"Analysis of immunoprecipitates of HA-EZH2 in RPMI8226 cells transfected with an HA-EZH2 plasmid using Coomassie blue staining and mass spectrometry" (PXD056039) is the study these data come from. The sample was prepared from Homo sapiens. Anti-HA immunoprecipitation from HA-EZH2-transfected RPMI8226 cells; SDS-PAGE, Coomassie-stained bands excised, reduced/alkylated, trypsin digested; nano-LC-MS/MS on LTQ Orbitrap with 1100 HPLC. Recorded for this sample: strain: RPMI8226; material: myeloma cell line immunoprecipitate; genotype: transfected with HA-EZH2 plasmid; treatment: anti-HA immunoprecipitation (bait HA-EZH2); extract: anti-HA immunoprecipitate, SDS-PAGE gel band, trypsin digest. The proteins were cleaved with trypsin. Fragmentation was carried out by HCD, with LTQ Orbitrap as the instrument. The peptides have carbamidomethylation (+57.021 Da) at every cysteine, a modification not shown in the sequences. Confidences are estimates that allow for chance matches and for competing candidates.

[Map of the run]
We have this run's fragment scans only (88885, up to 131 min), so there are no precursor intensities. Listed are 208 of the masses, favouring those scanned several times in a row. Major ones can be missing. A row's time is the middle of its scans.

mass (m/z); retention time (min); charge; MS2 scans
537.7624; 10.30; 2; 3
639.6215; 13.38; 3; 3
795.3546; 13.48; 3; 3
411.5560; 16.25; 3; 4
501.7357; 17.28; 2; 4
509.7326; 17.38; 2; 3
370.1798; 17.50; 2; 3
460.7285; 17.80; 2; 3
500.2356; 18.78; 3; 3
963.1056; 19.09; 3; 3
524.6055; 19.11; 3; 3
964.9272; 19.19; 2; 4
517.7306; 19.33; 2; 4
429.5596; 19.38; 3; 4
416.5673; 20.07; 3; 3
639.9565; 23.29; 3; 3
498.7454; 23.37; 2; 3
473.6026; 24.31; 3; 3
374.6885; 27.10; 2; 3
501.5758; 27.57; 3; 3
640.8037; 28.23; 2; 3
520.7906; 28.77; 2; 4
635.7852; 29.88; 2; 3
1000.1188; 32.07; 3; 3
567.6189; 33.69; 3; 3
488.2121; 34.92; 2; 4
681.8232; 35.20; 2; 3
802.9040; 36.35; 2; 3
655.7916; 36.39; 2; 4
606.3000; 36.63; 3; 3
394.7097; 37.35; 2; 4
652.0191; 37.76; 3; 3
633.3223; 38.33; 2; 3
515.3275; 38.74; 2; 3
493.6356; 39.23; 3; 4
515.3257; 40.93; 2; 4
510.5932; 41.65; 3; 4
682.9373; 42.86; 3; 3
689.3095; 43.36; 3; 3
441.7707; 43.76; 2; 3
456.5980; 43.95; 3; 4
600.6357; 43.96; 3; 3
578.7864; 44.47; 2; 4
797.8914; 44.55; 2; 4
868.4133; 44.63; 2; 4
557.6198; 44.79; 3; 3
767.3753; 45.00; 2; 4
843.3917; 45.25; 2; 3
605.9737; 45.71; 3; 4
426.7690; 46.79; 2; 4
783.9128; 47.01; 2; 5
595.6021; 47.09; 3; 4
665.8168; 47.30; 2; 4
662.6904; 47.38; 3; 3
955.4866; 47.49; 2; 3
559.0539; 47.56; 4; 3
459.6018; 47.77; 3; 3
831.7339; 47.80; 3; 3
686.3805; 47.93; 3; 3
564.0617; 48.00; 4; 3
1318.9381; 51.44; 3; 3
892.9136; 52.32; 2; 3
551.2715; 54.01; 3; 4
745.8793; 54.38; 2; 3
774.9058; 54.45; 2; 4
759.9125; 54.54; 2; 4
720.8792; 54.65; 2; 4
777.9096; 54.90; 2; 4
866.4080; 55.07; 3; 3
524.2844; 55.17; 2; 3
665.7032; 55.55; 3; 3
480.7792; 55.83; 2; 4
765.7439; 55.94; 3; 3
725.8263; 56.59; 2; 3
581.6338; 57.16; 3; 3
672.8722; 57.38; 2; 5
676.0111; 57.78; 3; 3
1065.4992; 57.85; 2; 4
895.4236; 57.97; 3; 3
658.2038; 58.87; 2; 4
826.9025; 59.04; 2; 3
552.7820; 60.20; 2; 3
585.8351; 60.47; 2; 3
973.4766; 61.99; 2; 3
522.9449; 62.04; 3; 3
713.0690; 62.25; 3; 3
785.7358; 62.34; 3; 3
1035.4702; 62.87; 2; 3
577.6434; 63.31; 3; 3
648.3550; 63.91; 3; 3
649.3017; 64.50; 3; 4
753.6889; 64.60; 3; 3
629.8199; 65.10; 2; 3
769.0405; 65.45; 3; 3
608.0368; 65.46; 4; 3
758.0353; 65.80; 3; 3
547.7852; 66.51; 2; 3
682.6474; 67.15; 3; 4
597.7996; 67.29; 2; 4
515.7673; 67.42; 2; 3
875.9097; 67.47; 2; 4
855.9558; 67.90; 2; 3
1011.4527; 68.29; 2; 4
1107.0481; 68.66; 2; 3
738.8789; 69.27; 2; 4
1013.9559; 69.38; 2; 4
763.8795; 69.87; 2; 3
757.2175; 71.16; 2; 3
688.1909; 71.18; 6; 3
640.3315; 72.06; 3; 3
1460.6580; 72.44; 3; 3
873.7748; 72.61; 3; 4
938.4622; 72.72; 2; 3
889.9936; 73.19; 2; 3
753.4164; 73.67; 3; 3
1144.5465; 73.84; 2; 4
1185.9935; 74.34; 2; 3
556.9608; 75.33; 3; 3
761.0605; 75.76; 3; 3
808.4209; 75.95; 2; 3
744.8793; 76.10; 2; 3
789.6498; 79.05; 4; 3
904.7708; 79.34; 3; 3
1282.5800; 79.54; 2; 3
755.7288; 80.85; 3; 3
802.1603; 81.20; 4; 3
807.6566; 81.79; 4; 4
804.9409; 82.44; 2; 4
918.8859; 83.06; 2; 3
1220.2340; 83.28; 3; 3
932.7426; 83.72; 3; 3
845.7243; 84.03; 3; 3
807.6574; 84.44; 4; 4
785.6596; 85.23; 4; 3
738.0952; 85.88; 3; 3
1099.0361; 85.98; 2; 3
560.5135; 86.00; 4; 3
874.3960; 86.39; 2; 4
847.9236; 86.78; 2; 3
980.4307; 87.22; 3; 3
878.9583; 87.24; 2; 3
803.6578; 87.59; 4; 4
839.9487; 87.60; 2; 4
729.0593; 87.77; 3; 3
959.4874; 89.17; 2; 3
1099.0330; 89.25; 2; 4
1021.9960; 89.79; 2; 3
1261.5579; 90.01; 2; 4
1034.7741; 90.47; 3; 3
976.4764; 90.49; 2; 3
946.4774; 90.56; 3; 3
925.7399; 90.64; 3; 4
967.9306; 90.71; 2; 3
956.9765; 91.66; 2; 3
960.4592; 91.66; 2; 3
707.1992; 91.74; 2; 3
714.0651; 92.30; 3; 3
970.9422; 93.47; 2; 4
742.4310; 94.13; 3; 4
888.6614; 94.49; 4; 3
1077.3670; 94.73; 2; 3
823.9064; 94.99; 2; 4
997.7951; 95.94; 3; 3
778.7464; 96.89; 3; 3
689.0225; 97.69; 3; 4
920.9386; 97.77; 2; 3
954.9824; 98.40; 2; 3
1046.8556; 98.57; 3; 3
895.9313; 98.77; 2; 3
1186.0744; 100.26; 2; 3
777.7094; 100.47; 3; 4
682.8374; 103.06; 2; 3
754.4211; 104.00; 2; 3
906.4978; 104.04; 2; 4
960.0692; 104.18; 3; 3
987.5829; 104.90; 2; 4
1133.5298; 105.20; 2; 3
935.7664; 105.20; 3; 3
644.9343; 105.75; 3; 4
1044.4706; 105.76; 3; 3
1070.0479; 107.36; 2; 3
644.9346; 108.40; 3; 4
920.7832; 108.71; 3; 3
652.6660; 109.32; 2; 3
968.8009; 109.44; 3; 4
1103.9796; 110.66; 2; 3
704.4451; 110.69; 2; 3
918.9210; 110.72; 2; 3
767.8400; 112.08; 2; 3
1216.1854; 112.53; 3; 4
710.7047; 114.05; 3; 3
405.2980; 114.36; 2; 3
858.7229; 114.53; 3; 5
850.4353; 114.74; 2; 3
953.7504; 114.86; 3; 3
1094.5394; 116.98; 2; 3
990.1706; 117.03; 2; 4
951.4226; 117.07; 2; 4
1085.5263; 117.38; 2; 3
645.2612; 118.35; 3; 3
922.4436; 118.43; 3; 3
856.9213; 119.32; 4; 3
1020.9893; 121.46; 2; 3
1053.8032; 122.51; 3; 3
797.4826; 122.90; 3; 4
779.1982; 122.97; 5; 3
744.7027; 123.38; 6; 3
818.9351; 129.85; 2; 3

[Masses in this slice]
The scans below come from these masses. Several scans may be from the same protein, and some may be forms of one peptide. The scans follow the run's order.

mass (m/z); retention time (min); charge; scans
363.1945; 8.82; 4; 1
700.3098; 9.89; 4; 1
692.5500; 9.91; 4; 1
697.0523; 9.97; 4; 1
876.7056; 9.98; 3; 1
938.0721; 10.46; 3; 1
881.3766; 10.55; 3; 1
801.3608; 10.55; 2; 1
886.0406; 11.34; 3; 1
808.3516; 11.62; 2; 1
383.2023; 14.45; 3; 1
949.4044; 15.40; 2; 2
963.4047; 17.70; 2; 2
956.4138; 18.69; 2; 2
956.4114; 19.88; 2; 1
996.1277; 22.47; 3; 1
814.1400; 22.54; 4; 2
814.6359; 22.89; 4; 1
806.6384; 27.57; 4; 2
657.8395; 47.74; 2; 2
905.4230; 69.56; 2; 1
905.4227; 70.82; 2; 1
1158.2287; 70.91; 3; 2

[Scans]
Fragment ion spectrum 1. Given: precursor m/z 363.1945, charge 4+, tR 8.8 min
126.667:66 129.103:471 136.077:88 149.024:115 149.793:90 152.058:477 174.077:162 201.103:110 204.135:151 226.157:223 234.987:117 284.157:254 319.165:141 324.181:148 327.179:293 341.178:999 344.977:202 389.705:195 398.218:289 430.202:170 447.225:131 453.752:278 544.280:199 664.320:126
Assigned peaks:
204.14: y2 +GK
319.17: y3 +D
447.23: y4 +Q
544.28: y5 +P
284.16: b4²⁺
341.18: b5²⁺ +N
389.71: b6²⁺ +P
453.75: b7²⁺ +K
129.10: y1-H2O
430.20: y4-NH3
324.18: b2-NH3
664.32: b5-NH3
226.16: PK internal
Best hit: (+27.99)-RRPENPKPQDGK
Confidence in the match: leaning, 80%

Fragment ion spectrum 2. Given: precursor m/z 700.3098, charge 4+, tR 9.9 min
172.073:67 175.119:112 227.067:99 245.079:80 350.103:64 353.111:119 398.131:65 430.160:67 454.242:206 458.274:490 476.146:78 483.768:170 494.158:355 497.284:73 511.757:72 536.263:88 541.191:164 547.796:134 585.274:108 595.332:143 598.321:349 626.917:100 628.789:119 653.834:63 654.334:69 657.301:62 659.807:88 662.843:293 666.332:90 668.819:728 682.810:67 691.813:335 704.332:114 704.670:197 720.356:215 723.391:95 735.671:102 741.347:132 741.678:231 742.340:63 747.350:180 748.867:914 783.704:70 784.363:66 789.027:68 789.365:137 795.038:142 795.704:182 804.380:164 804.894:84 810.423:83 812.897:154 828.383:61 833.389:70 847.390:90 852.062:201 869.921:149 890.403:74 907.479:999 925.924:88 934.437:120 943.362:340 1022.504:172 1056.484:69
Assigned peaks:
175.12: y1 +R
483.77: y8²⁺
547.80: y9²⁺ +Q
598.32: y10²⁺ +T
662.84: y11²⁺ +E
720.36: y12²⁺ +D
748.87: y13²⁺ +G
812.90: y14²⁺ +Q
869.92: y15²⁺ +N
934.44: y16²⁺ +E
704.33: y18³⁺ +DK
747.35: y19³⁺ +E
795.04: y20³⁺ +E(+14.02)
852.06: y22³⁺ +GN
890.40: y23³⁺ +D
245.08: b2 +ED
653.83: y11-H2O²⁺
654.33: y11-NH3²⁺
804.38: y14-NH3²⁺
925.92: y16-NH3²⁺
227.07: b2-H2O
398.13: b4-H2O
541.19: b5-H2O
430.16: DGNE(+14.02) internal
704.67: y18³⁺+i
Best hit: EDGNE(+14.02)EDKENQGDETQGQQPPQRR
Confidence in the match: leaning, 70%
Runners-up: EDGNEE(+14.02)DKENQGDETQGQQPPQRR - doubtful, 10%
The fragments leave the site open.

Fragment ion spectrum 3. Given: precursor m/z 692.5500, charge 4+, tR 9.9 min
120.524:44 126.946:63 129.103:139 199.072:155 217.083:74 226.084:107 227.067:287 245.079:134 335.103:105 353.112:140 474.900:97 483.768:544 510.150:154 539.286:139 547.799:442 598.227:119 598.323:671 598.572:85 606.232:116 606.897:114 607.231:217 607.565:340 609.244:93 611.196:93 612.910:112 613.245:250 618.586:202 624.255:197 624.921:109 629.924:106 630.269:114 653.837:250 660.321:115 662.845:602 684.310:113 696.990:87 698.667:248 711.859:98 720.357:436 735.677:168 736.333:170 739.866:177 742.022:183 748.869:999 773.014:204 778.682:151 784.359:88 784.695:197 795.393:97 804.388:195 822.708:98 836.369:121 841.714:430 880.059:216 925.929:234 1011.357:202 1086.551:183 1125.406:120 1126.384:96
Assigned peaks:
483.77: y8²⁺
547.80: y9²⁺ +Q
598.32: y10²⁺ +T
662.85: y11²⁺ +E
720.36: y12²⁺ +D
748.87: y13²⁺ +G
804.39: y14²⁺ +Q(-17.03)
925.93: y16²⁺ +EN
660.32: y17³⁺ +K
698.67: y18³⁺ +D
784.70: y20³⁺ +EE
822.71: y21³⁺ +N
841.71: y22³⁺ +G
880.06: y23³⁺ +D
245.08: b2 +ED
539.29: y9-NH3²⁺
653.84: y11-H2O²⁺
739.87: y13-H2O²⁺
227.07: b2-H2O
217.08: a2
226.08: NQ(-17.03) internal
Best hit: EDGNEEDKENQ(-17.03)GDETQGQQPPQRR
Confidence in the match: doubtful, 35%
Runners-up: EDGNEEDKEN(-17.03)QGDETQGQQPPQRR - doubtful, 25%; EDGN(-17.03)EEDKENQGDETQGQQPPQRR - doubtful, 15%
The fragments leave the site open.

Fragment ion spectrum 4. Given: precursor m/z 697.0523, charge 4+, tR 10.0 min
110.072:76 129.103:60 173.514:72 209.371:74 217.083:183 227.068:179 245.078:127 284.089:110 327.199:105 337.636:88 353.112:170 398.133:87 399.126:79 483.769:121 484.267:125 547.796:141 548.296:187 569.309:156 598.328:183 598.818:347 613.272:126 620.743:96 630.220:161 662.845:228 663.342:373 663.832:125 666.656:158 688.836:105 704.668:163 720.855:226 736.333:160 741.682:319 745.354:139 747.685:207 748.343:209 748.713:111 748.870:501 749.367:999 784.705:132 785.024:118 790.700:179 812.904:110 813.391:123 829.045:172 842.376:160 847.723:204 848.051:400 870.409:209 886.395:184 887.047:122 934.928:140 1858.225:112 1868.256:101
Assigned peaks:
327.20: y5²⁺
483.77: y8²⁺ +GQQ
548.30: y9²⁺ +Q(+0.98)
598.82: y10²⁺ +T
663.34: y11²⁺ +E
720.86: y12²⁺ +D
749.37: y13²⁺ +G
813.39: y14²⁺ +Q
870.41: y15²⁺ +N
934.93: y16²⁺ +E
704.67: y18³⁺ +DK
747.69: y19³⁺ +E
790.70: y20³⁺ +E
847.72: y22³⁺ +GN
245.08: b2 +ED
227.07: b2-H2O
284.09: b3-H2O
398.13: b4-H2O
399.13: b4-NH3
217.08: a2
484.27: y8²⁺+i
848.05: y22³⁺+i
Best hit: EDGNEEDKENQGDETQ(+0.98)GQQPPQRR
Confidence in the match: tentative, 40%
Runners-up: EDGNEEDKENQGDETQGQQ(+0.98)PPQRR - doubtful, 25%; EDGNEEDKENQGDETQGQ(+0.98)QPPQRR - doubtful, 25%; EDGNEEDKEN(+0.98)QGDETQGQQPPQRR - doubtful, 5%
The fragments leave the site open.

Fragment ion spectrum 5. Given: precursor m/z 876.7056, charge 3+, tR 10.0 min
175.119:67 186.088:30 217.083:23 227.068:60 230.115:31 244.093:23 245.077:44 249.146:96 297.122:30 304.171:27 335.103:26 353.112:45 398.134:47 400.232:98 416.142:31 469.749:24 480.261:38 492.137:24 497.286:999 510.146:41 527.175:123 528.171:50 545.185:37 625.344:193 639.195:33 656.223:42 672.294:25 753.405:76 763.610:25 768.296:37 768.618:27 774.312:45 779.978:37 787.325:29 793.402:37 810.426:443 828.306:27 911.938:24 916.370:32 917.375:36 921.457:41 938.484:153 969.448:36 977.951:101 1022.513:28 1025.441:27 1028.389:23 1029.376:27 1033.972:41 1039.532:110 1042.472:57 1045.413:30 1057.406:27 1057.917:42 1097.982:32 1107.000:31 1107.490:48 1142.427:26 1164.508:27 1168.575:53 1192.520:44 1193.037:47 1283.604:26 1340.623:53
Assigned peaks:
175.12: y1 +R
400.23: y3 +PQ
497.29: y4 +P
249.15: y4²⁺
625.34: y5 +Q
753.41: y6 +Q
810.43: y7 +G
938.48: y8 +Q
469.75: y8²⁺
1039.53: y9 +T
1168.58: y10 +E
1283.60: y11 +D
1340.62: y12 +G
977.95: y17²⁺
1042.47: y18²⁺ +E
1107.00: y19²⁺ +E
1192.52: y21²⁺ +GN
245.08: b2 +ED
416.14: b4 +GN
545.19: b5 +E
480.26: y4-NH3
793.40: y7-NH3
921.46: y8-NH3
1022.51: y9-NH3
1097.98: y19-H2O²⁺
227.07: b2-H2O
398.13: b4-H2O
527.18: b5-H2O
656.22: b6-H2O
1028.39: b9-H2O
1029.38: b9-NH3
1142.43: b10-H2O
1057.92: b19-NH3²⁺
217.08: a2
186.09: QG internal
230.12: TQ internal
244.09: NE internal
Best hit: EDGNEEDKENQGDETQGQQPPQR
Confidence in the match: confident, 99%

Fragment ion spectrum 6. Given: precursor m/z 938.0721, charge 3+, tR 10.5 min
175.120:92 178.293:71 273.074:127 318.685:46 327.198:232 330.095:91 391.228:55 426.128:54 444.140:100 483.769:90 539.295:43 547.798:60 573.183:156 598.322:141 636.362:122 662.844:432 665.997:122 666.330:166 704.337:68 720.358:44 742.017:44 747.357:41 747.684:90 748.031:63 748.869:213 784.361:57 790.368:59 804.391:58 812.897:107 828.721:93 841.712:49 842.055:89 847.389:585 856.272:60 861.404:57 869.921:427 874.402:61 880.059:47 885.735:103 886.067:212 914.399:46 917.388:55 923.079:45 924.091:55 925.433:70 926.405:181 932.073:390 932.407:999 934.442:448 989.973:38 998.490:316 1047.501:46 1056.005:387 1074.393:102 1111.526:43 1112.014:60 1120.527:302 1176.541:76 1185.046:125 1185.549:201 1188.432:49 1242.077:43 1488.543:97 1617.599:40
Assigned peaks:
175.12: y1 +R
327.20: y5²⁺
391.23: y6²⁺ +Q
483.77: y8²⁺ +GQ
547.80: y9²⁺ +Q
598.32: y10²⁺ +T
662.84: y11²⁺ +E
720.36: y12²⁺ +D
748.87: y13²⁺ +G
812.90: y14²⁺ +Q
869.92: y15²⁺ +N
934.44: y16²⁺ +E
998.49: y17²⁺ +K
1056.01: y18²⁺ +D
1120.53: y19²⁺ +E
1185.05: y20²⁺ +E
1242.08: y21²⁺ +N
847.39: y22³⁺ +G
885.74: y23³⁺ +D
273.07: b2 +(+27.99)-ED
330.10: b3 +G
444.14: b4 +N
573.18: b5 +E
1074.39: b9
1188.43: b10 +N
1488.54: b13 +QGD
1617.60: b14 +E
636.36: y5-NH3
318.69: y5-NH3²⁺
804.39: y14-NH3²⁺
861.40: y15-NH3²⁺
925.43: y16-H2O²⁺
989.97: y17-NH3²⁺
1111.53: y19-H2O²⁺
1112.01: y19-NH3²⁺
1176.54: y20-NH3²⁺
426.13: b4-H2O
932.07: prec-H2O³⁺
932.41: prec-NH3³⁺
886.07: y23³⁺+i
1185.55: y20²⁺+i
Best hit: (+27.99)-EDGNEEDKENQGDETQGQQPPQRR
Confidence in the match: fairly confident, 90%

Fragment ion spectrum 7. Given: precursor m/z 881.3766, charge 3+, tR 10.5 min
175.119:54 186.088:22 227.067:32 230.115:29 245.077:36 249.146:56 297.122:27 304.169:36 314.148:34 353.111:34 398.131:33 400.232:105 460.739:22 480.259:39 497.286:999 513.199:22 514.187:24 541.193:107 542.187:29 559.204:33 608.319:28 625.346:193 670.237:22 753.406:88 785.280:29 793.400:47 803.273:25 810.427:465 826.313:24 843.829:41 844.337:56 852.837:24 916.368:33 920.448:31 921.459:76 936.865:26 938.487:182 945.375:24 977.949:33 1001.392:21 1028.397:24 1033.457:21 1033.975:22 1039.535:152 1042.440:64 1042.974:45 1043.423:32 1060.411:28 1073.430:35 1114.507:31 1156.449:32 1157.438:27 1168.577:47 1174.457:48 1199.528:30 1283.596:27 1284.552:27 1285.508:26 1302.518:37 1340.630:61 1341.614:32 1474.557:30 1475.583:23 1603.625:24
Relative to scan 5, this peptide measures about 14.01 Da heavier. Shared peaks include that scan's y6, y7, y8, y9, y10, y11, y12 and y17²⁺. Moved by the same mass, divided by the ion's charge: that scan's b5 to 559.20, y21²⁺ to 1199.53.
Assigned peaks:
175.12: y1 +R
400.23: y3 +PQ
497.29: y4 +P
249.15: y4²⁺
625.35: y5 +Q
753.41: y6 +Q
810.43: y7 +G
938.49: y8 +Q
1039.54: y9 +T
1168.58: y10 +E
1283.60: y11 +D
1340.63: y12 +G
920.45: y16²⁺
977.95: y17²⁺ +D
1199.53: y21²⁺
245.08: b2 +ED
559.20: b5 +GNE(+14.02)
803.27: b7 +ED
1060.41: b9 +KE
1174.46: b10 +N
1302.52: b11 +Q
1474.56: b13 +GD
1603.63: b14 +E
852.84: b15²⁺ +T
945.38: b17²⁺ +QG
1073.43: b19²⁺ +QQ
480.26: y4-NH3
608.32: y5-NH3
793.40: y7-NH3
921.46: y8-NH3
1033.46: y18-H2O²⁺
227.07: b2-H2O
398.13: b4-H2O
541.19: b5-H2O
670.24: b6-H2O
1156.45: b10-H2O
1157.44: b10-NH3
843.83: b15-H2O²⁺
936.87: b17-NH3²⁺
186.09: QG internal
230.12: TQ internal
314.15: QGQ internal
844.34: b15-H2O²⁺+i
Best hit: EDGNE(+14.02)EDKENQGDETQGQQPPQR
Confidence in the match: fairly confident, 90%

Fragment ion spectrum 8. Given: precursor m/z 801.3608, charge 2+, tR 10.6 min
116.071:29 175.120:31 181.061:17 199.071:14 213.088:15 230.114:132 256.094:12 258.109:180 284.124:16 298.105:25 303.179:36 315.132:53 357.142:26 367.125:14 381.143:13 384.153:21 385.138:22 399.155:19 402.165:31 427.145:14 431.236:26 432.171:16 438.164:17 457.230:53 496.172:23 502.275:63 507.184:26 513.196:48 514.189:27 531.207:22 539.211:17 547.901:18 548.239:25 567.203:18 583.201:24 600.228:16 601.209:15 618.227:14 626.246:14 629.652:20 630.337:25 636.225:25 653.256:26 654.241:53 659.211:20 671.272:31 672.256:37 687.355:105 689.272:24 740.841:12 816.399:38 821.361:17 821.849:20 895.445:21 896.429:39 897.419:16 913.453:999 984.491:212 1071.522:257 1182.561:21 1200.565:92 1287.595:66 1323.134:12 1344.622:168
Assigned peaks:
175.12: y1 +R
303.18: y2 +Q
431.24: y3 +Q
502.28: y4 +A
630.34: y5 +Q
687.36: y6 +G
816.40: y7 +E
913.45: y8 +P
457.23: y8²⁺
984.49: y9 +A
1071.52: y10 +S
1200.57: y11 +E
1287.60: y12 +S
1344.62: y13 +G
258.11: b2 +NE(+14.02)
315.13: b3 +G
402.17: b4 +S
531.21: b5 +E
689.27: b7 +SA
895.45: y8-H2O
896.43: y8-NH3
1182.56: y11-H2O
298.11: b3-NH3
384.15: b4-H2O
385.14: b4-NH3
513.20: b5-H2O
600.23: b6-H2O
601.21: b6-NH3
671.27: b7-H2O
672.26: b7-NH3
230.11: a2
284.12: PEG internal
Best hit: NE(+14.02)GSESAPEGQAQQR
Confidence in the match: fairly confident, 90%

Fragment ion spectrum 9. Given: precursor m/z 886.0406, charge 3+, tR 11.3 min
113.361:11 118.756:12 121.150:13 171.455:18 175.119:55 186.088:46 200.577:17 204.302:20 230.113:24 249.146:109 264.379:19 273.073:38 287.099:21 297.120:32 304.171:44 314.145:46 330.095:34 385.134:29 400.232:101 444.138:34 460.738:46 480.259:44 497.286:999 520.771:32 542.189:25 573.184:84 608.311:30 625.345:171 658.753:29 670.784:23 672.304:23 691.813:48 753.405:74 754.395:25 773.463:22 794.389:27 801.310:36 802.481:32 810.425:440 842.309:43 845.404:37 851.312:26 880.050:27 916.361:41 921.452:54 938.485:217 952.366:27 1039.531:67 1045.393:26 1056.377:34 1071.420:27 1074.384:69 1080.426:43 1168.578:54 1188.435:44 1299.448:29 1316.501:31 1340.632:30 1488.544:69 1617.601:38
Compared with scan 5, the neutral mass is about 28.01 Da heavier. The peaks in common include that scan's y4²⁺, y5, y6, y7, y8, y9, y10 and y12. Shifted by that mass: that scan's b4 to 444.14, b5 to 573.18.
Assigned peaks:
175.12: y1 +R
400.23: y3 +PQ
497.29: y4 +P
249.15: y4²⁺
625.35: y5 +Q
753.41: y6 +Q
810.43: y7 +G
938.49: y8 +Q
1039.53: y9 +T
1168.58: y10 +E
1340.63: y12 +GD
273.07: b2 +(+27.99)-ED
330.10: b3 +G
444.14: b4 +N
573.18: b5 +E
1074.38: b9
1188.44: b10 +N
1316.50: b11 +Q
658.75: b11²⁺
1488.54: b13 +GD
1617.60: b14 +E
952.37: b17²⁺ +TQG
1080.43: b19²⁺ +QQ
480.26: y4-NH3
608.31: y5-NH3
921.45: y8-NH3
1056.38: b9-H2O
851.31: b15-NH3²⁺
1071.42: b19-H2O²⁺
880.05: prec-H2O³⁺
186.09: QG internal
230.11: TQ internal
287.10: DGN internal
314.15: QGQ internal
Best hit: (+27.99)-EDGNEEDKENQGDETQGQQPPQR
Confidence in the match: fairly confident, 85%

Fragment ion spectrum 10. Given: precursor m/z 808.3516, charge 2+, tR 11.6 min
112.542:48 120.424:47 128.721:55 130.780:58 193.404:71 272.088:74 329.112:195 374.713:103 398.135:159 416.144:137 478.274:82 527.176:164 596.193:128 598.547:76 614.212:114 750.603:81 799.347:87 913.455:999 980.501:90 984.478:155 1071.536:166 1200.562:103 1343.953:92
Assigned peaks:
913.46: y8
984.48: y9 +A
1071.54: y10 +S
1200.56: y11 +E
272.09: b2 +(+27.99)-NE
329.11: b3 +G
416.14: b4 +S
398.14: b4-H2O
527.18: b5-H2O
614.21: b6-H2O
799.35: prec-H2O²⁺
Best hit: (+27.99)-NEGSESAPEGQAQQR
Confidence in the match: tentative, 40%

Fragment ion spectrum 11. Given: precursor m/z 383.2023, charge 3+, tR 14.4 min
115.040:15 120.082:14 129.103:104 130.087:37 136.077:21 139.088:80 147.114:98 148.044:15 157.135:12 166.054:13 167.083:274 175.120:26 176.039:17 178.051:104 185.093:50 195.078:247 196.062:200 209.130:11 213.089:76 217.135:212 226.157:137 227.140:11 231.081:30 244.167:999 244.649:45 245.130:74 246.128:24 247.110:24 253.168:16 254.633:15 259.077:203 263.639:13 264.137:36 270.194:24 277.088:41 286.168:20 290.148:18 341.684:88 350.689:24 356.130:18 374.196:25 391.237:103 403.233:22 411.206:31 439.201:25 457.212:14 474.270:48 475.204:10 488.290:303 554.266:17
Assigned peaks:
147.11: y1 +K
129.10: y1-H2O
130.09: y1-NH3
157.14: a2
136.08: imm(Y)
Best hit: ALKDLYCHK
Confidence in the match: tentative, 55%

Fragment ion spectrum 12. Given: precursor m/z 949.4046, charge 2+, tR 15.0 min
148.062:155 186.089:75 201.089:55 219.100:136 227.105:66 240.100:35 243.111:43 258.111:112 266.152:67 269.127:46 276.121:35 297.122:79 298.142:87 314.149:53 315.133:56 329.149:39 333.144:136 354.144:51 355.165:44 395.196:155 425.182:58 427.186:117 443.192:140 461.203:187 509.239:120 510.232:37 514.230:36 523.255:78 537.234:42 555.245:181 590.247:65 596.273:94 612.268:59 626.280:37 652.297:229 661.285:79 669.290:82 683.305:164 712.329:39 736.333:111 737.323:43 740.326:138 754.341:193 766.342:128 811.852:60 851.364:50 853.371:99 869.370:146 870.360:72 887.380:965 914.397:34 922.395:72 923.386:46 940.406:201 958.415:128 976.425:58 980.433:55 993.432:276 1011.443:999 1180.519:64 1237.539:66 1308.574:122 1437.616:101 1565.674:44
Assigned peaks:
148.06: y1 +E
219.10: y2 +A
276.12: y3 +G
333.14: y4 +G
461.20: y5 +Q
590.25: y6 +E
661.29: y7 +A
887.38: y9 +PE
958.42: y10 +A
258.11: b3 +AAD
355.17: b4 +P
523.26: b6 +PA
652.30: b7 +E
766.34: b8 +N
853.37: b9 +S
940.41: b10 +S
1011.44: b11 +A
1237.54: b13 +PE
1308.57: b14 +A
1437.62: b15 +E
1565.67: b16 +Q
201.09: y2-H2O
315.13: y4-H2O
443.19: y5-H2O
869.37: y9-H2O
870.36: y9-NH3
240.10: b3-H2O
922.40: b10-H2O
923.39: b10-NH3
993.43: b11-H2O
186.09: QG internal
227.11: PE internal
243.11: QGG internal
266.15: PPA internal
298.14: PAE internal
314.15: QGGA internal
329.15: AEQ internal
395.20: PPAE internal
427.19: PEAE internal
509.24: PPAEN internal
555.25: PEAEQ internal
596.27: PPAENS internal
612.27: PEAEQG internal
Best hit: AADPPAENSSAPEAEQGGAE
Confidence in the match: confident, 99%

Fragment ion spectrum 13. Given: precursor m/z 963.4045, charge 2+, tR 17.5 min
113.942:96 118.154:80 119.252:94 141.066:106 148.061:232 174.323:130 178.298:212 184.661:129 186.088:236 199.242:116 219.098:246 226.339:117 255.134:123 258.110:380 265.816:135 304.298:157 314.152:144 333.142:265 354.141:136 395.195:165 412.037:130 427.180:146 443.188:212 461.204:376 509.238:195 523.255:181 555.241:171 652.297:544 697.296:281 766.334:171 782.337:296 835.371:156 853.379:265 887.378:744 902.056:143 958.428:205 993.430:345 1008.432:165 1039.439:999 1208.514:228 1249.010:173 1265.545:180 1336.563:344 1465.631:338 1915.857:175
Relative to scan 12, this peptide measures about 28.00 Da heavier. The peaks in common include scan 12's b8, b9, y1, y2, y4, y5, y9 and y10. Shifted by that mass: scan 12's b11 to 1039.44, b13 to 1265.55, b14 to 1336.56, b15 to 1465.63.
Assigned peaks:
148.06: y1 +E
219.10: y2 +A
333.14: y4 +GG
461.20: y5 +Q
887.38: y9
958.43: y10 +A
258.11: b3 +AAD
523.26: b6 +PPA
652.30: b7 +E
766.33: b8 +N
853.38: b9 +S
1039.44: b11 +S(+27.99)A
1265.55: b13 +PE
1336.56: b14 +A
1465.63: b15 +E
443.19: y5-H2O
835.37: b9-H2O
186.09: QG internal
395.20: PPAE internal
509.24: PPAEN internal
555.24: PEAEQ internal
Best hit: AADPPAENSS(+27.99)APEAEQGGAE
Confidence in the match: fairly confident, 85%

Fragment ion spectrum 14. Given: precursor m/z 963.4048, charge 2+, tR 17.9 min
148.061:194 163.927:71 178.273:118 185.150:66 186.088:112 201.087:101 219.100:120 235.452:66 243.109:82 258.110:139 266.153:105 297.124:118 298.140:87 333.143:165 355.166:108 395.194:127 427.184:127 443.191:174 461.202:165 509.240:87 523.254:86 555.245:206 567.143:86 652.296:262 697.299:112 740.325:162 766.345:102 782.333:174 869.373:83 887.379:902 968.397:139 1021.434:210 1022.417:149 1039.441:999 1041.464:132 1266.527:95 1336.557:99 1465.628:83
Assigned peaks:
148.06: y1 +E
219.10: y2 +A
333.14: y4 +GG
461.20: y5 +Q
887.38: y9
258.11: b3 +AAD
355.17: b4 +P
523.25: b6 +PA
652.30: b7 +E
766.35: b8 +N
968.40: b10 +SS(+27.99)
1039.44: b11 +A
1336.56: b14 +PEA
1465.63: b15 +E
201.09: y2-H2O
443.19: y5-H2O
869.37: y9-H2O
1021.43: b11-H2O
1022.42: b11-NH3
186.09: QG internal
243.11: QGG internal
266.15: PPA internal
298.14: PAE internal
395.19: PPAE internal
427.18: PEAE internal
509.24: PPAEN internal
555.25: PEAEQ internal
Best hit: AADPPAENSS(+27.99)APEAEQGGAE
Confidence in the match: tentative, 45%
Runners-up: AADPPAENS(+27.99)SAPEAEQGGAE - tentative, 45%
The fragments leave the site open.

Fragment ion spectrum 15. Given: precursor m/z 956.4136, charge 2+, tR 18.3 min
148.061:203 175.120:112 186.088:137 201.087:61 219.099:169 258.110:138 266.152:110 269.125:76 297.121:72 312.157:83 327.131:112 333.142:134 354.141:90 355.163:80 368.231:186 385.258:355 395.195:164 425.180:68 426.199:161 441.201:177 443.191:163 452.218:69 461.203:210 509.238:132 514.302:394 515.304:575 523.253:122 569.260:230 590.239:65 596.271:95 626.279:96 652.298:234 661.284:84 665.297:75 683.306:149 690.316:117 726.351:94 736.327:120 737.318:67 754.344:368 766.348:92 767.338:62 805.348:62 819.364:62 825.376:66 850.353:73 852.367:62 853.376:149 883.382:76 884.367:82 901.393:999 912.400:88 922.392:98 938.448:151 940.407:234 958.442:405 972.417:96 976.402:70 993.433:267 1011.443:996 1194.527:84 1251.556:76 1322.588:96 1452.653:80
Against scan 12, this peptide measures about 14.02 Da heavier. The peaks in common include that scan's b10, b11, y1, y2, y4, y5, y6 and y7. Shifted by that mass: that scan's b13 to 1251.56, b14 to 1322.59, y9 to 901.39.
Assigned peaks:
148.06: y1 +E
219.10: y2 +A
333.14: y4 +GG
461.20: y5 +Q
590.24: y6 +E
661.28: y7 +A
901.39: y9 +PE(+14.02)
258.11: b3 +AAD
355.16: b4 +P
452.22: b5 +P
523.25: b6 +A
652.30: b7 +E
766.35: b8 +N
853.38: b9 +S
940.41: b10 +S
1011.44: b11 +A
1251.56: b13 +PE(+14.02)
1322.59: b14 +A
201.09: y2-H2O
443.19: y5-H2O
883.38: y9-H2O
884.37: y9-NH3
922.39: b10-H2O
993.43: b11-H2O
825.38: a9
186.09: QG internal
266.15: PPA internal
312.16: APE(+14.02) internal
395.20: PPAE internal
441.20: PE(+14.02)AE internal
509.24: PPAEN internal
569.26: PE(+14.02)AEQ internal
596.27: PPAENS internal
626.28: PE(+14.02)AEQG internal
Best hit: AADPPAENSSAPE(+14.02)AEQGGAE
Confidence in the match: fairly confident, 90%

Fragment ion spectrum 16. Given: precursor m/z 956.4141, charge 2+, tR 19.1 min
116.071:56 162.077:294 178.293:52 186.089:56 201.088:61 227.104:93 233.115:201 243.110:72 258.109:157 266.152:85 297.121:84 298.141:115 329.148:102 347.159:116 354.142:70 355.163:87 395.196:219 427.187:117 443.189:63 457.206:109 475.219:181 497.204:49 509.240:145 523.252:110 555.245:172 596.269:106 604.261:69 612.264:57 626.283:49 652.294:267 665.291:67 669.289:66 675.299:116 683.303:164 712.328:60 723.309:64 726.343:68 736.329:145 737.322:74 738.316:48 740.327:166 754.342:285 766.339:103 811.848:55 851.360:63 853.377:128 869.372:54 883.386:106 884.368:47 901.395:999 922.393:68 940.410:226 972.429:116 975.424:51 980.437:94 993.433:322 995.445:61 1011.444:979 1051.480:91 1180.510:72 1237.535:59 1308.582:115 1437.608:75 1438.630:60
The same precursor as scan 15. A modification may sit on another residue here, which would move the fragments between the two sites. Shared peaks include scan 15's b4, b6, b7, b8, b9, b10, b11 and y9.
Assigned peaks:
162.08: y1 +E(+14.02)
233.12: y2 +A
347.16: y4 +GG
475.22: y5 +Q
604.26: y6 +E
675.30: y7 +A
901.40: y9 +PE
972.43: y10 +A
258.11: b3 +AAD
355.16: b4 +P
523.25: b6 +PA
652.29: b7 +E
766.34: b8 +N
853.38: b9 +S
940.41: b10 +S
1011.44: b11 +A
1237.54: b13 +PE
1308.58: b14 +A
1437.61: b15 +E
329.15: y4-H2O
457.21: y5-H2O
883.39: y9-H2O
884.37: y9-NH3
922.39: b10-H2O
993.43: b11-H2O
186.09: QG internal
201.09: AE internal
227.10: PE internal
243.11: QGG internal
266.15: PPA internal
298.14: PAE internal
395.20: PPAE internal
427.19: PEAE internal
509.24: PPAEN internal
555.25: PEAEQ internal
596.27: PPAENS internal
612.26: PEAEQG internal
Best hit: AADPPAENSSAPEAEQGGAE(+14.02)
Confidence in the match: fairly confident, 90%

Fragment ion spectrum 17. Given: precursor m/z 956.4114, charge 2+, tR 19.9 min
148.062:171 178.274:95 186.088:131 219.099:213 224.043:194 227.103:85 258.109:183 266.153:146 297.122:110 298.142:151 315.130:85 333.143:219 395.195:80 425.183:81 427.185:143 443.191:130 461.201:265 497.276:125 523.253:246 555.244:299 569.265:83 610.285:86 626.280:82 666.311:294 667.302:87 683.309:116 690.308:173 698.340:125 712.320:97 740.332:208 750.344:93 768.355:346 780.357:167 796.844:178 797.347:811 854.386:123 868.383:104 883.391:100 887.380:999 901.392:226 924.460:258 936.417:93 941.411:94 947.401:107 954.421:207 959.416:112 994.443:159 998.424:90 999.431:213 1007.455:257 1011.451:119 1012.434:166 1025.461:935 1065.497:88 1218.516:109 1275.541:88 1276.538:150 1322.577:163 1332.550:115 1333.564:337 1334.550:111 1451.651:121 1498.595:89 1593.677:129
The same precursor as scan 15, but 2 min later. A modification may sit on another residue here, which would move the fragments between the two sites. The peaks in common include scan 15's b3, b6, y1, y2, y4 and y5.
Assigned peaks:
148.06: y1 +E
219.10: y2 +A
333.14: y4 +GG
461.20: y5 +Q
887.38: y9
258.11: b3 +AAD
523.25: b6 +PPA
666.31: b7 +E(+14.02)
780.36: b8 +N
954.42: b10 +SS
1025.46: b11 +A
315.13: y4-H2O
443.19: y5-H2O
936.42: b10-H2O
1007.46: b11-H2O
186.09: QG internal
227.10: PE internal
266.15: PPA internal
298.14: APE internal
427.19: PEAE internal
555.24: PEAEQ internal
610.29: PPAE(+14.02)NS internal
Best hit: AADPPAE(+14.02)NSSAPEAEQGGAE
Confidence in the match: fairly confident, 90%

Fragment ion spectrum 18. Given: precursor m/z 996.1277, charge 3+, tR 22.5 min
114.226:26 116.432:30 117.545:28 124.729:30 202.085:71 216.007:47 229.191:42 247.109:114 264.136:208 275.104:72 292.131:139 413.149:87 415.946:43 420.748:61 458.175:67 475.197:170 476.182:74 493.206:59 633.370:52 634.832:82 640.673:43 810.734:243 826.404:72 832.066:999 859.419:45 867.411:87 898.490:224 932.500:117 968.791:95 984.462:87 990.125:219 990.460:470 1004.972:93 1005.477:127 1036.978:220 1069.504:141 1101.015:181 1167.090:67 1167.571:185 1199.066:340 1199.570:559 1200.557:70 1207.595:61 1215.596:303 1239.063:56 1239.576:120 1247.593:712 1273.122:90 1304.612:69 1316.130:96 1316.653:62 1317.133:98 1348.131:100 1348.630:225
Assigned peaks:
898.49: y8
634.83: y12²⁺
1036.98: y20²⁺
1101.02: y21²⁺ +Q
1199.07: y23²⁺ +PV
1247.59: y24²⁺ +P
1304.61: y25²⁺ +N
1348.13: y26²⁺ +S
292.13: b2 +QY
493.21: b4 +SN
1199.57: b11
1215.60: y24-CH4SO²⁺
1316.13: y26-CH4SO²⁺
275.10: b2-NH3
475.20: b4-H2O
476.18: b4-NH3
264.14: a2
990.13: prec-H2O³⁺
990.46: prec-NH3³⁺
202.09: SN internal
1348.63: y26²⁺+i
Best hit: QYSNPPVQGEVM(+15.99)EGADNQGAGEQGRPVR
Confidence in the match: fairly confident, 90%

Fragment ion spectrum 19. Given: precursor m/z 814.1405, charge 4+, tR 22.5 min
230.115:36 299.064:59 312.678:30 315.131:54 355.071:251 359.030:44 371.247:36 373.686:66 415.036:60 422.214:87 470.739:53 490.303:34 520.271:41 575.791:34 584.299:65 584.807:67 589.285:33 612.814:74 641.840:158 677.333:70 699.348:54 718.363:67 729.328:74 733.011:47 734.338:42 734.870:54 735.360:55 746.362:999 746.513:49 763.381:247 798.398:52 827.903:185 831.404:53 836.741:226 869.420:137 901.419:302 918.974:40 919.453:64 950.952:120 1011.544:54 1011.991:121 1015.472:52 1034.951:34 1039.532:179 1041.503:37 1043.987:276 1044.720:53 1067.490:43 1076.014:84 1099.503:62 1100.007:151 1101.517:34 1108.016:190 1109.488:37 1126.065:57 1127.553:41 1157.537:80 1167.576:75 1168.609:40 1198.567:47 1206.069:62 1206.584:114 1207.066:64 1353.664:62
Assigned peaks:
371.25: y3 +PVR
1168.61: y11
584.81: y11²⁺
641.84: y12²⁺ +N
699.35: y13²⁺ +D
734.87: y14²⁺ +A
763.38: y15²⁺ +G
827.90: y16²⁺ +E
901.42: y17²⁺ +M(+15.99)
950.95: y18²⁺ +V
1015.47: y19²⁺ +E
1043.99: y20²⁺ +G
1108.02: y21²⁺ +Q
1157.54: y22²⁺ +V
1206.07: y23²⁺ +P
836.74: y24³⁺ +P
746.36: b6
373.69: b6²⁺
422.21: b7²⁺ +P
470.74: b8²⁺ +P
1039.53: b9 +V
520.27: b9²⁺
1167.58: b10 +Q
584.30: b10²⁺
612.81: b11²⁺ +G
1353.66: b12 +E
677.33: b12²⁺
869.42: y17-CH4SO²⁺
1011.99: y20-CH4SO²⁺
1076.01: y21-CH4SO²⁺
1099.50: y21-NH3²⁺
729.33: b6-NH3
575.79: b10-NH3²⁺
718.36: b13-NH3²⁺
1034.95: b19-NH3²⁺
1011.54: a9
315.13: QGE internal
1100.01: y21-NH3²⁺+i
Best hit: RPQYSNPPVQGEVM(+15.99)EGADNQGAGE(+14.02)QGRPVR
Confidence in the match: tentative, 50%
Runners-up: RPQYSNPPVQGEVM(+15.99)EGADNQGAGEQGR(+14.02)PVR - doubtful, 30%
The fragments leave the site open.

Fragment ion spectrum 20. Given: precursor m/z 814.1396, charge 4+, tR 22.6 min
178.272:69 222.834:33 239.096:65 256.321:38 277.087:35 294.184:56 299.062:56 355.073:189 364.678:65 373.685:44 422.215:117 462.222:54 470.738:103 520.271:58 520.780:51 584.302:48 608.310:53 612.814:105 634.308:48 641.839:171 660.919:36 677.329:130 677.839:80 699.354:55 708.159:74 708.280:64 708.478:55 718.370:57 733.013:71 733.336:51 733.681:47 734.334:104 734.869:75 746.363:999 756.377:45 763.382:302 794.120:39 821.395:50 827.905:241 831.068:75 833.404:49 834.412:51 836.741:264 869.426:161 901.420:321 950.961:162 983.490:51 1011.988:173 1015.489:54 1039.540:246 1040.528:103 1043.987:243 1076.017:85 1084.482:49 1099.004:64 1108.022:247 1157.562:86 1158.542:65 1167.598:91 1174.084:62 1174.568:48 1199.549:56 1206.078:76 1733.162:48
Assigned peaks:
641.84: y12²⁺
699.35: y13²⁺ +D
734.87: y14²⁺ +A
763.38: y15²⁺ +G
827.91: y16²⁺ +E
901.42: y17²⁺ +M(+15.99)
950.96: y18²⁺ +V
634.31: y18³⁺
1015.49: y19²⁺ +E
1043.99: y20²⁺ +G
1108.02: y21²⁺ +Q
1157.56: y22²⁺ +V
1206.08: y23²⁺ +P
836.74: y24³⁺ +P
746.36: b6
373.69: b6²⁺
422.22: b7²⁺ +P
470.74: b8²⁺ +P
1039.54: b9 +V
520.27: b9²⁺
1167.60: b10 +Q
584.30: b10²⁺
612.81: b11²⁺ +G
677.33: b12²⁺ +E
869.43: y17-CH4SO²⁺
1011.99: y20-CH4SO²⁺
1076.02: y21-CH4SO²⁺
1174.08: y23-CH4SO²⁺
364.68: b6-H2O²⁺
462.22: b8-NH3²⁺
1099.00: b20-NH3²⁺
718.37: a6
277.09: M(+15.99)E internal
294.18: PPV internal
608.31: PPVQGE internal
Best hit: RPQYSNPPVQGEVM(+15.99)EGADNQGAGE(+14.02)QGRPVR
Confidence in the match: doubtful, 20%
Runners-up: RPQYSNPPVQGEVM(+15.99)EGADNQGAGEQGR(+14.02)PVR - doubtful, 15%
The fragments leave the site open.

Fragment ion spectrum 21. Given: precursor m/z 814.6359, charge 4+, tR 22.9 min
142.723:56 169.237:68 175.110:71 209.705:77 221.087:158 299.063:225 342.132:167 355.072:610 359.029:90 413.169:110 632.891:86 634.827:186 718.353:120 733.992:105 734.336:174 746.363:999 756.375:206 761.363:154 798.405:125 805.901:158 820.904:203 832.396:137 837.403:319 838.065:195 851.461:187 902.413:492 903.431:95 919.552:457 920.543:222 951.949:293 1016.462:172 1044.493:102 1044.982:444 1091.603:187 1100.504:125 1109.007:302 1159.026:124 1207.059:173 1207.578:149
Assigned peaks:
634.83: y12²⁺
756.38: y15²⁺ +GAD
820.90: y16²⁺ +E
902.41: y17²⁺ +M(+31.99)
951.95: y18²⁺ +V
1016.46: y19²⁺ +E
1044.98: y20²⁺ +G
1109.01: y21²⁺ +Q
1207.06: y23²⁺ +PV
837.40: y24³⁺ +P
746.36: b6
1100.50: y21-NH3²⁺
1207.58: b11-NH3
718.35: b13-NH3²⁺
Best hit: RPQYSNPPVQGEVM(+31.99)EGADNQGAGEQGRPVR
Confidence in the match: tentative, 40%

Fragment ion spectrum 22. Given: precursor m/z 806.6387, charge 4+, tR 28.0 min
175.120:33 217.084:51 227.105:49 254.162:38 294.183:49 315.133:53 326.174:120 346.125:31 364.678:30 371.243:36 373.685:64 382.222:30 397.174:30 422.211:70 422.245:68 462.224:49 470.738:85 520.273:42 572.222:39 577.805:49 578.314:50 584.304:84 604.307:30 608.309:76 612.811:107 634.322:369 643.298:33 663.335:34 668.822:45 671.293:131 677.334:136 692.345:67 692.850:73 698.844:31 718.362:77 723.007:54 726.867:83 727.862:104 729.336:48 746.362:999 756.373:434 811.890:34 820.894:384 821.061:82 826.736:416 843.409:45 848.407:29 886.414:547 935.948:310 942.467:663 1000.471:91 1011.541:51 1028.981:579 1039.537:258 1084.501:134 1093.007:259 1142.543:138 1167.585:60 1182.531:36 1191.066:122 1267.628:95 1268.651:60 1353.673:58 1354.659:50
Assigned peaks:
175.12: y1 +R
371.24: y3 +PV
577.81: y11²⁺
1268.65: y12 +N
692.35: y13²⁺ +D
727.86: y14²⁺ +A
756.37: y15²⁺ +G
820.89: y16²⁺ +E
886.41: y17²⁺ +M
935.95: y18²⁺ +V
1000.47: y19²⁺ +E
1028.98: y20²⁺ +G
1093.01: y21²⁺ +Q
1142.54: y22²⁺ +V
1191.07: y23²⁺ +P
826.74: y24³⁺ +P
254.16: b2 +RP
382.22: b3 +Q
746.36: b6 +YSN
373.69: b6²⁺
843.41: b7 +P
422.21: b7²⁺
470.74: b8²⁺ +P
1039.54: b9 +V
520.27: b9²⁺
1167.59: b10 +Q
584.30: b10²⁺
612.81: b11²⁺ +G
1353.67: b12 +E
677.33: b12²⁺
726.87: b13²⁺ +V
811.89: y16-H2O²⁺
1084.50: y21-NH3²⁺
729.34: b6-NH3
364.68: b6-H2O²⁺
462.22: b8-NH3²⁺
668.82: b12-NH3²⁺
718.36: b13-NH3²⁺
848.41: b15-NH3²⁺
1011.54: a9
294.18: PPV internal
315.13: QGE internal
422.25: PPVQ internal
608.31: PPVQGE internal
692.85: y13²⁺+i
Best hit: RPQYSNPPVQGEVMEGADNQGAGEQGRPVR
Confidence in the match: confident, 98%
Probable second peptide in the scan: SEEPEVPDQEGLQR, charge 2, m/z 806.88; its peaks: b2 217.08, b3 346.13, b5 572.22, b6 671.29, y8 942.47, y11 1267.63

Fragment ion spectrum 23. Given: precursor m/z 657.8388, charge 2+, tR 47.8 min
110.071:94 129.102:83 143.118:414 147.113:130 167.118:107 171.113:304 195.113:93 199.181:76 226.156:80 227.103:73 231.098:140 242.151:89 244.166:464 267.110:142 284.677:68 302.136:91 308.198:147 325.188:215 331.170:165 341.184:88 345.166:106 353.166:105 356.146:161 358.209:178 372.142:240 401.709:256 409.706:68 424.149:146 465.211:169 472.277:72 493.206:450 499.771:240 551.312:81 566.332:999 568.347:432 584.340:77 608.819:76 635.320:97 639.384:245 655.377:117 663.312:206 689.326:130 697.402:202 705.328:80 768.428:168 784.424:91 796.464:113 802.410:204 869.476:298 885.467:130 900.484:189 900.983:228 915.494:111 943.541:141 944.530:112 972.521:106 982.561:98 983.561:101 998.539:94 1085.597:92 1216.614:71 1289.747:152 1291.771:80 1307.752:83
Assigned peaks:
147.11: y1 +K
697.40: y6
796.46: y7 +V
943.54: y8 +F
472.28: y8²⁺
372.14: b3 +(+27.99)-EDV
129.10: y1-H2O
110.07: imm(H)
Best hit: (+27.99)-EDVFVHQTAIK
Confidence in the match: doubtful, 35%

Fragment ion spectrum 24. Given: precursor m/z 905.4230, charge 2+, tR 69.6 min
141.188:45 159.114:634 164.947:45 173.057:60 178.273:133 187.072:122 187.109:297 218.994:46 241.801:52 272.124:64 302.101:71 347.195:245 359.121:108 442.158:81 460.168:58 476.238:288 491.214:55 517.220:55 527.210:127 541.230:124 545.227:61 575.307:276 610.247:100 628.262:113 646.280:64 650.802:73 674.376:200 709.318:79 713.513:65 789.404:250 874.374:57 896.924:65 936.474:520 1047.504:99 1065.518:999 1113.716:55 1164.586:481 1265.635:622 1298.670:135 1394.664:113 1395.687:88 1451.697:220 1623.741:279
Assigned peaks:
347.20: y3 +GE(+14.02)K
476.24: y4 +E
575.31: y5 +V
674.38: y6 +V
789.40: y7 +D
936.47: y8 +F
1065.52: y9 +E
1164.59: y10 +V
1265.64: y11 +T
1451.70: y13 +GE
1623.74: y15 +GD
187.11: b2 +SV
545.23: b6
1047.50: y9-H2O
527.21: b6-H2O
628.26: b7-H2O
159.11: a2
173.06: GD internal
187.07: GE internal
272.12: VGD internal
302.10: DGE internal
359.12: GDGE internal
491.21: VEFD internal
Best hit: SVGDGETVEFDVVEGE(+14.02)K
Confidence in the match: fairly confident, 85%

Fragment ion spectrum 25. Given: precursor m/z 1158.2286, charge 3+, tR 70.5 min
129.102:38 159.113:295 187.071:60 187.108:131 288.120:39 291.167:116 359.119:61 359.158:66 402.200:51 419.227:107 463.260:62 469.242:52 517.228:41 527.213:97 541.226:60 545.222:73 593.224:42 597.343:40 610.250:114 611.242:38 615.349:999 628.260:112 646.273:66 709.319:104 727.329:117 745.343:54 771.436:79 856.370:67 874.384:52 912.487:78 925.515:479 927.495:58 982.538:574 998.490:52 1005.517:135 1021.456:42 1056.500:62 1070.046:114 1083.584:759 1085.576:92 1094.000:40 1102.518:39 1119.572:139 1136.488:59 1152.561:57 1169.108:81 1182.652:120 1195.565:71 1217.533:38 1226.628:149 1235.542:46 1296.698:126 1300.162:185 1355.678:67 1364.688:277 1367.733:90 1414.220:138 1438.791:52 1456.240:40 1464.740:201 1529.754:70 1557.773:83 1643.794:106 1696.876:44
Assigned peaks:
291.17: y3 +GSK
419.23: y4 +Q
615.35: y6 +PV
771.44: y8 +GV
925.52: y10 +PG
463.26: y10²⁺
982.54: y11 +G
1083.58: y12 +T
1182.65: y13 +V
1296.70: y14 +N
1367.73: y15 +A
1438.79: y16 +A
912.49: y20²⁺
1005.52: y22²⁺ +GE
1070.05: y23²⁺ +E
1119.57: y24²⁺ +V
1169.11: y25²⁺ +V
1226.63: y26²⁺ +D
1300.16: y27²⁺ +F
1364.69: y28²⁺ +E
1414.22: y29²⁺ +V
1464.74: y30²⁺ +T
1557.77: y32²⁺ +GE
1643.79: y34²⁺ +GD
187.11: b2 +SV
359.16: b4 +GD
545.22: b6 +GE
646.27: b7 +T
745.34: b8 +V
874.38: b9 +E
1021.46: b10 +F
1136.49: b11 +D
1235.54: b12 +V
1195.57: b24²⁺
129.10: y1-H2O
402.20: y4-NH3
597.34: y6-H2O
1355.68: y28-H2O²⁺
1456.24: y30-NH3²⁺
527.21: b6-H2O
628.26: b7-H2O
727.33: b8-H2O
856.37: b9-H2O
1217.53: b12-H2O
159.11: a2
517.23: a6
1152.56: prec-NH3³⁺
187.07: GE internal
288.12: GET internal
359.12: GDGE internal
469.24: PVQGS internal
Best hit: SVGDGETVEFDVVEGEKGAEAANVTGPGGVPVQGSK
Confidence in the match: confident, 99%

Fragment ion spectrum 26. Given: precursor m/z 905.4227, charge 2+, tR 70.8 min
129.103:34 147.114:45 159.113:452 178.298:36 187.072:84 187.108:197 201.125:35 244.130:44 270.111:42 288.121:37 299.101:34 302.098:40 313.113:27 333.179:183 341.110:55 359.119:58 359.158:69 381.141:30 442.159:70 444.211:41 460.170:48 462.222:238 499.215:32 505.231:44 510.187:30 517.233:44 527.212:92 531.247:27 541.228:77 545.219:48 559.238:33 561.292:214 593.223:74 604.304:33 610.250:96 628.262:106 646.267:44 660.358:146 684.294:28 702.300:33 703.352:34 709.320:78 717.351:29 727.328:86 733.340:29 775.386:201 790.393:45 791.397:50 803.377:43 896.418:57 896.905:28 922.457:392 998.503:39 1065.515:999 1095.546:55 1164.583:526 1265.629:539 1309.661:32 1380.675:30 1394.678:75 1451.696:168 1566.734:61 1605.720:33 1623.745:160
Same precursor as scan 24. A modification may sit on another residue here, which would move the fragments between the two sites. The peaks in common include that scan's b2, b6, y9, y10, y11, y13 and y15.
Assigned peaks:
147.11: y1 +K
333.18: y3 +GE
462.22: y4 +E
561.29: y5 +V
660.36: y6 +V
775.39: y7 +D
922.46: y8 +F
1065.52: y9 +E(+14.02)
1164.58: y10 +V
1265.63: y11 +T
1394.68: y12 +E
1451.70: y13 +G
1566.73: y14 +D
1623.75: y15 +G
187.11: b2 +SV
244.13: b3 +G
359.16: b4 +D
545.22: b6 +GE
646.27: b7 +T
129.10: y1-H2O
444.21: y4-H2O
717.35: y13-H2O²⁺
1605.72: y15-H2O
803.38: y15-H2O²⁺
527.21: b6-H2O
628.26: b7-H2O
727.33: b8-H2O
159.11: a2
896.42: prec-H2O²⁺
896.91: prec-NH3²⁺
187.07: GE internal
201.13: TV internal
270.11: GET-H2O internal
288.12: GET internal
302.10: DGE internal
359.12: GDGE internal
505.23: VE(+14.02)FD internal
Best hit: SVGDGETVE(+14.02)FDVVEGEK
Confidence in the match: fairly confident, 90%

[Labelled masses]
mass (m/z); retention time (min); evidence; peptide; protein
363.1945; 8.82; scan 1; (+27.99)-RRPENPKPQDGK (uncertain); YBX1, if the peptide is right
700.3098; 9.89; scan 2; EDGNE(+14.02)EDKENQGDETQGQQPPQRR (uncertain); YBX1, if the peptide is right
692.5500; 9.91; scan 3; EDGNEEDKENQ(-17.03)GDETQGQQPPQRR (only a guess); YBX1, if the peptide is right
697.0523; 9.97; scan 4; EDGNEEDKENQGDETQ(+0.98)GQQPPQRR (site uncertain); YBX1
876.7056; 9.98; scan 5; EDGNEEDKENQGDETQGQQPPQR; YBX1
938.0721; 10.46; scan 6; (+27.99)-EDGNEEDKENQGDETQGQQPPQRR; YBX1
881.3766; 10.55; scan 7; EDGNE(+14.02)EDKENQGDETQGQQPPQR; YBX1
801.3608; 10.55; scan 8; NE(+14.02)GSESAPEGQAQQR; YBX1
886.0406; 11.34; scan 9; (+27.99)-EDGNEEDKENQGDETQGQQPPQR; YBX1
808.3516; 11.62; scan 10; (+27.99)-NEGSESAPEGQAQQR (only a guess); YBX1, if the peptide is right
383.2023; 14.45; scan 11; ALKDLYCHK (uncertain); CREB1 (or a close relative), if the peptide is right
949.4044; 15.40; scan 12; AADPPAENSSAPEAEQGGAE; YBX1
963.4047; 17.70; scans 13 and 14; AADPPAENSS(+27.99)APEAEQGGAE; YBX1
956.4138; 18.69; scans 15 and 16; AADPPAENSSAPEAEQGGAE(+14.02); YBX1
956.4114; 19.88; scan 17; AADPPAE(+14.02)NSSAPEAEQGGAE; YBX1
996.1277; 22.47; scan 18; QYSNPPVQGEVM(+15.99)EGADNQGAGEQGRPVR; YBX1
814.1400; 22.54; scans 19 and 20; RPQYSNPPVQGEVM(+15.99)EGADNQGAGE(+14.02)QGRPVR (uncertain); YBX1, if the peptide is right
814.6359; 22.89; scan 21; RPQYSNPPVQGEVM(+31.99)EGADNQGAGEQGRPVR (only a guess); YBX1, if the peptide is right
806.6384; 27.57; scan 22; RPQYSNPPVQGEVMEGADNQGAGEQGRPVR; YBX1
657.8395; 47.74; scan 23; (+27.99)-EDVFVHQTAIK (only a guess); YBX1 (or a close relative), if the peptide is right
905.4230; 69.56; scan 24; SVGDGETVEFDVVEGE(+14.02)K; YBX1 (or a close relative)
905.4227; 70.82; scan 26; SVGDGETVE(+14.02)FDVVEGEK; YBX1 (or a close relative)
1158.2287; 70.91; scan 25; SVGDGETVEFDVVEGEKGAEAANVTGPGGVPVQGSK; YBX1

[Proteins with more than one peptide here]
- Scans 4, 5, 6, 7, 8, 9, 12, 13, 14, 15, 16, 17, 18, 22, 24, 25 and 26: 8 peptides of Y-box-binding protein 1 (YBX1, P67809). These scans cover residues 102-137, 171-185, 205-234, 257-280 and 305-324 of its 324 residues. 1 of the peptides could also come from a close relative. Scans 1, 2, 3, 10, 19, 20, 21 and 23 may belong here too.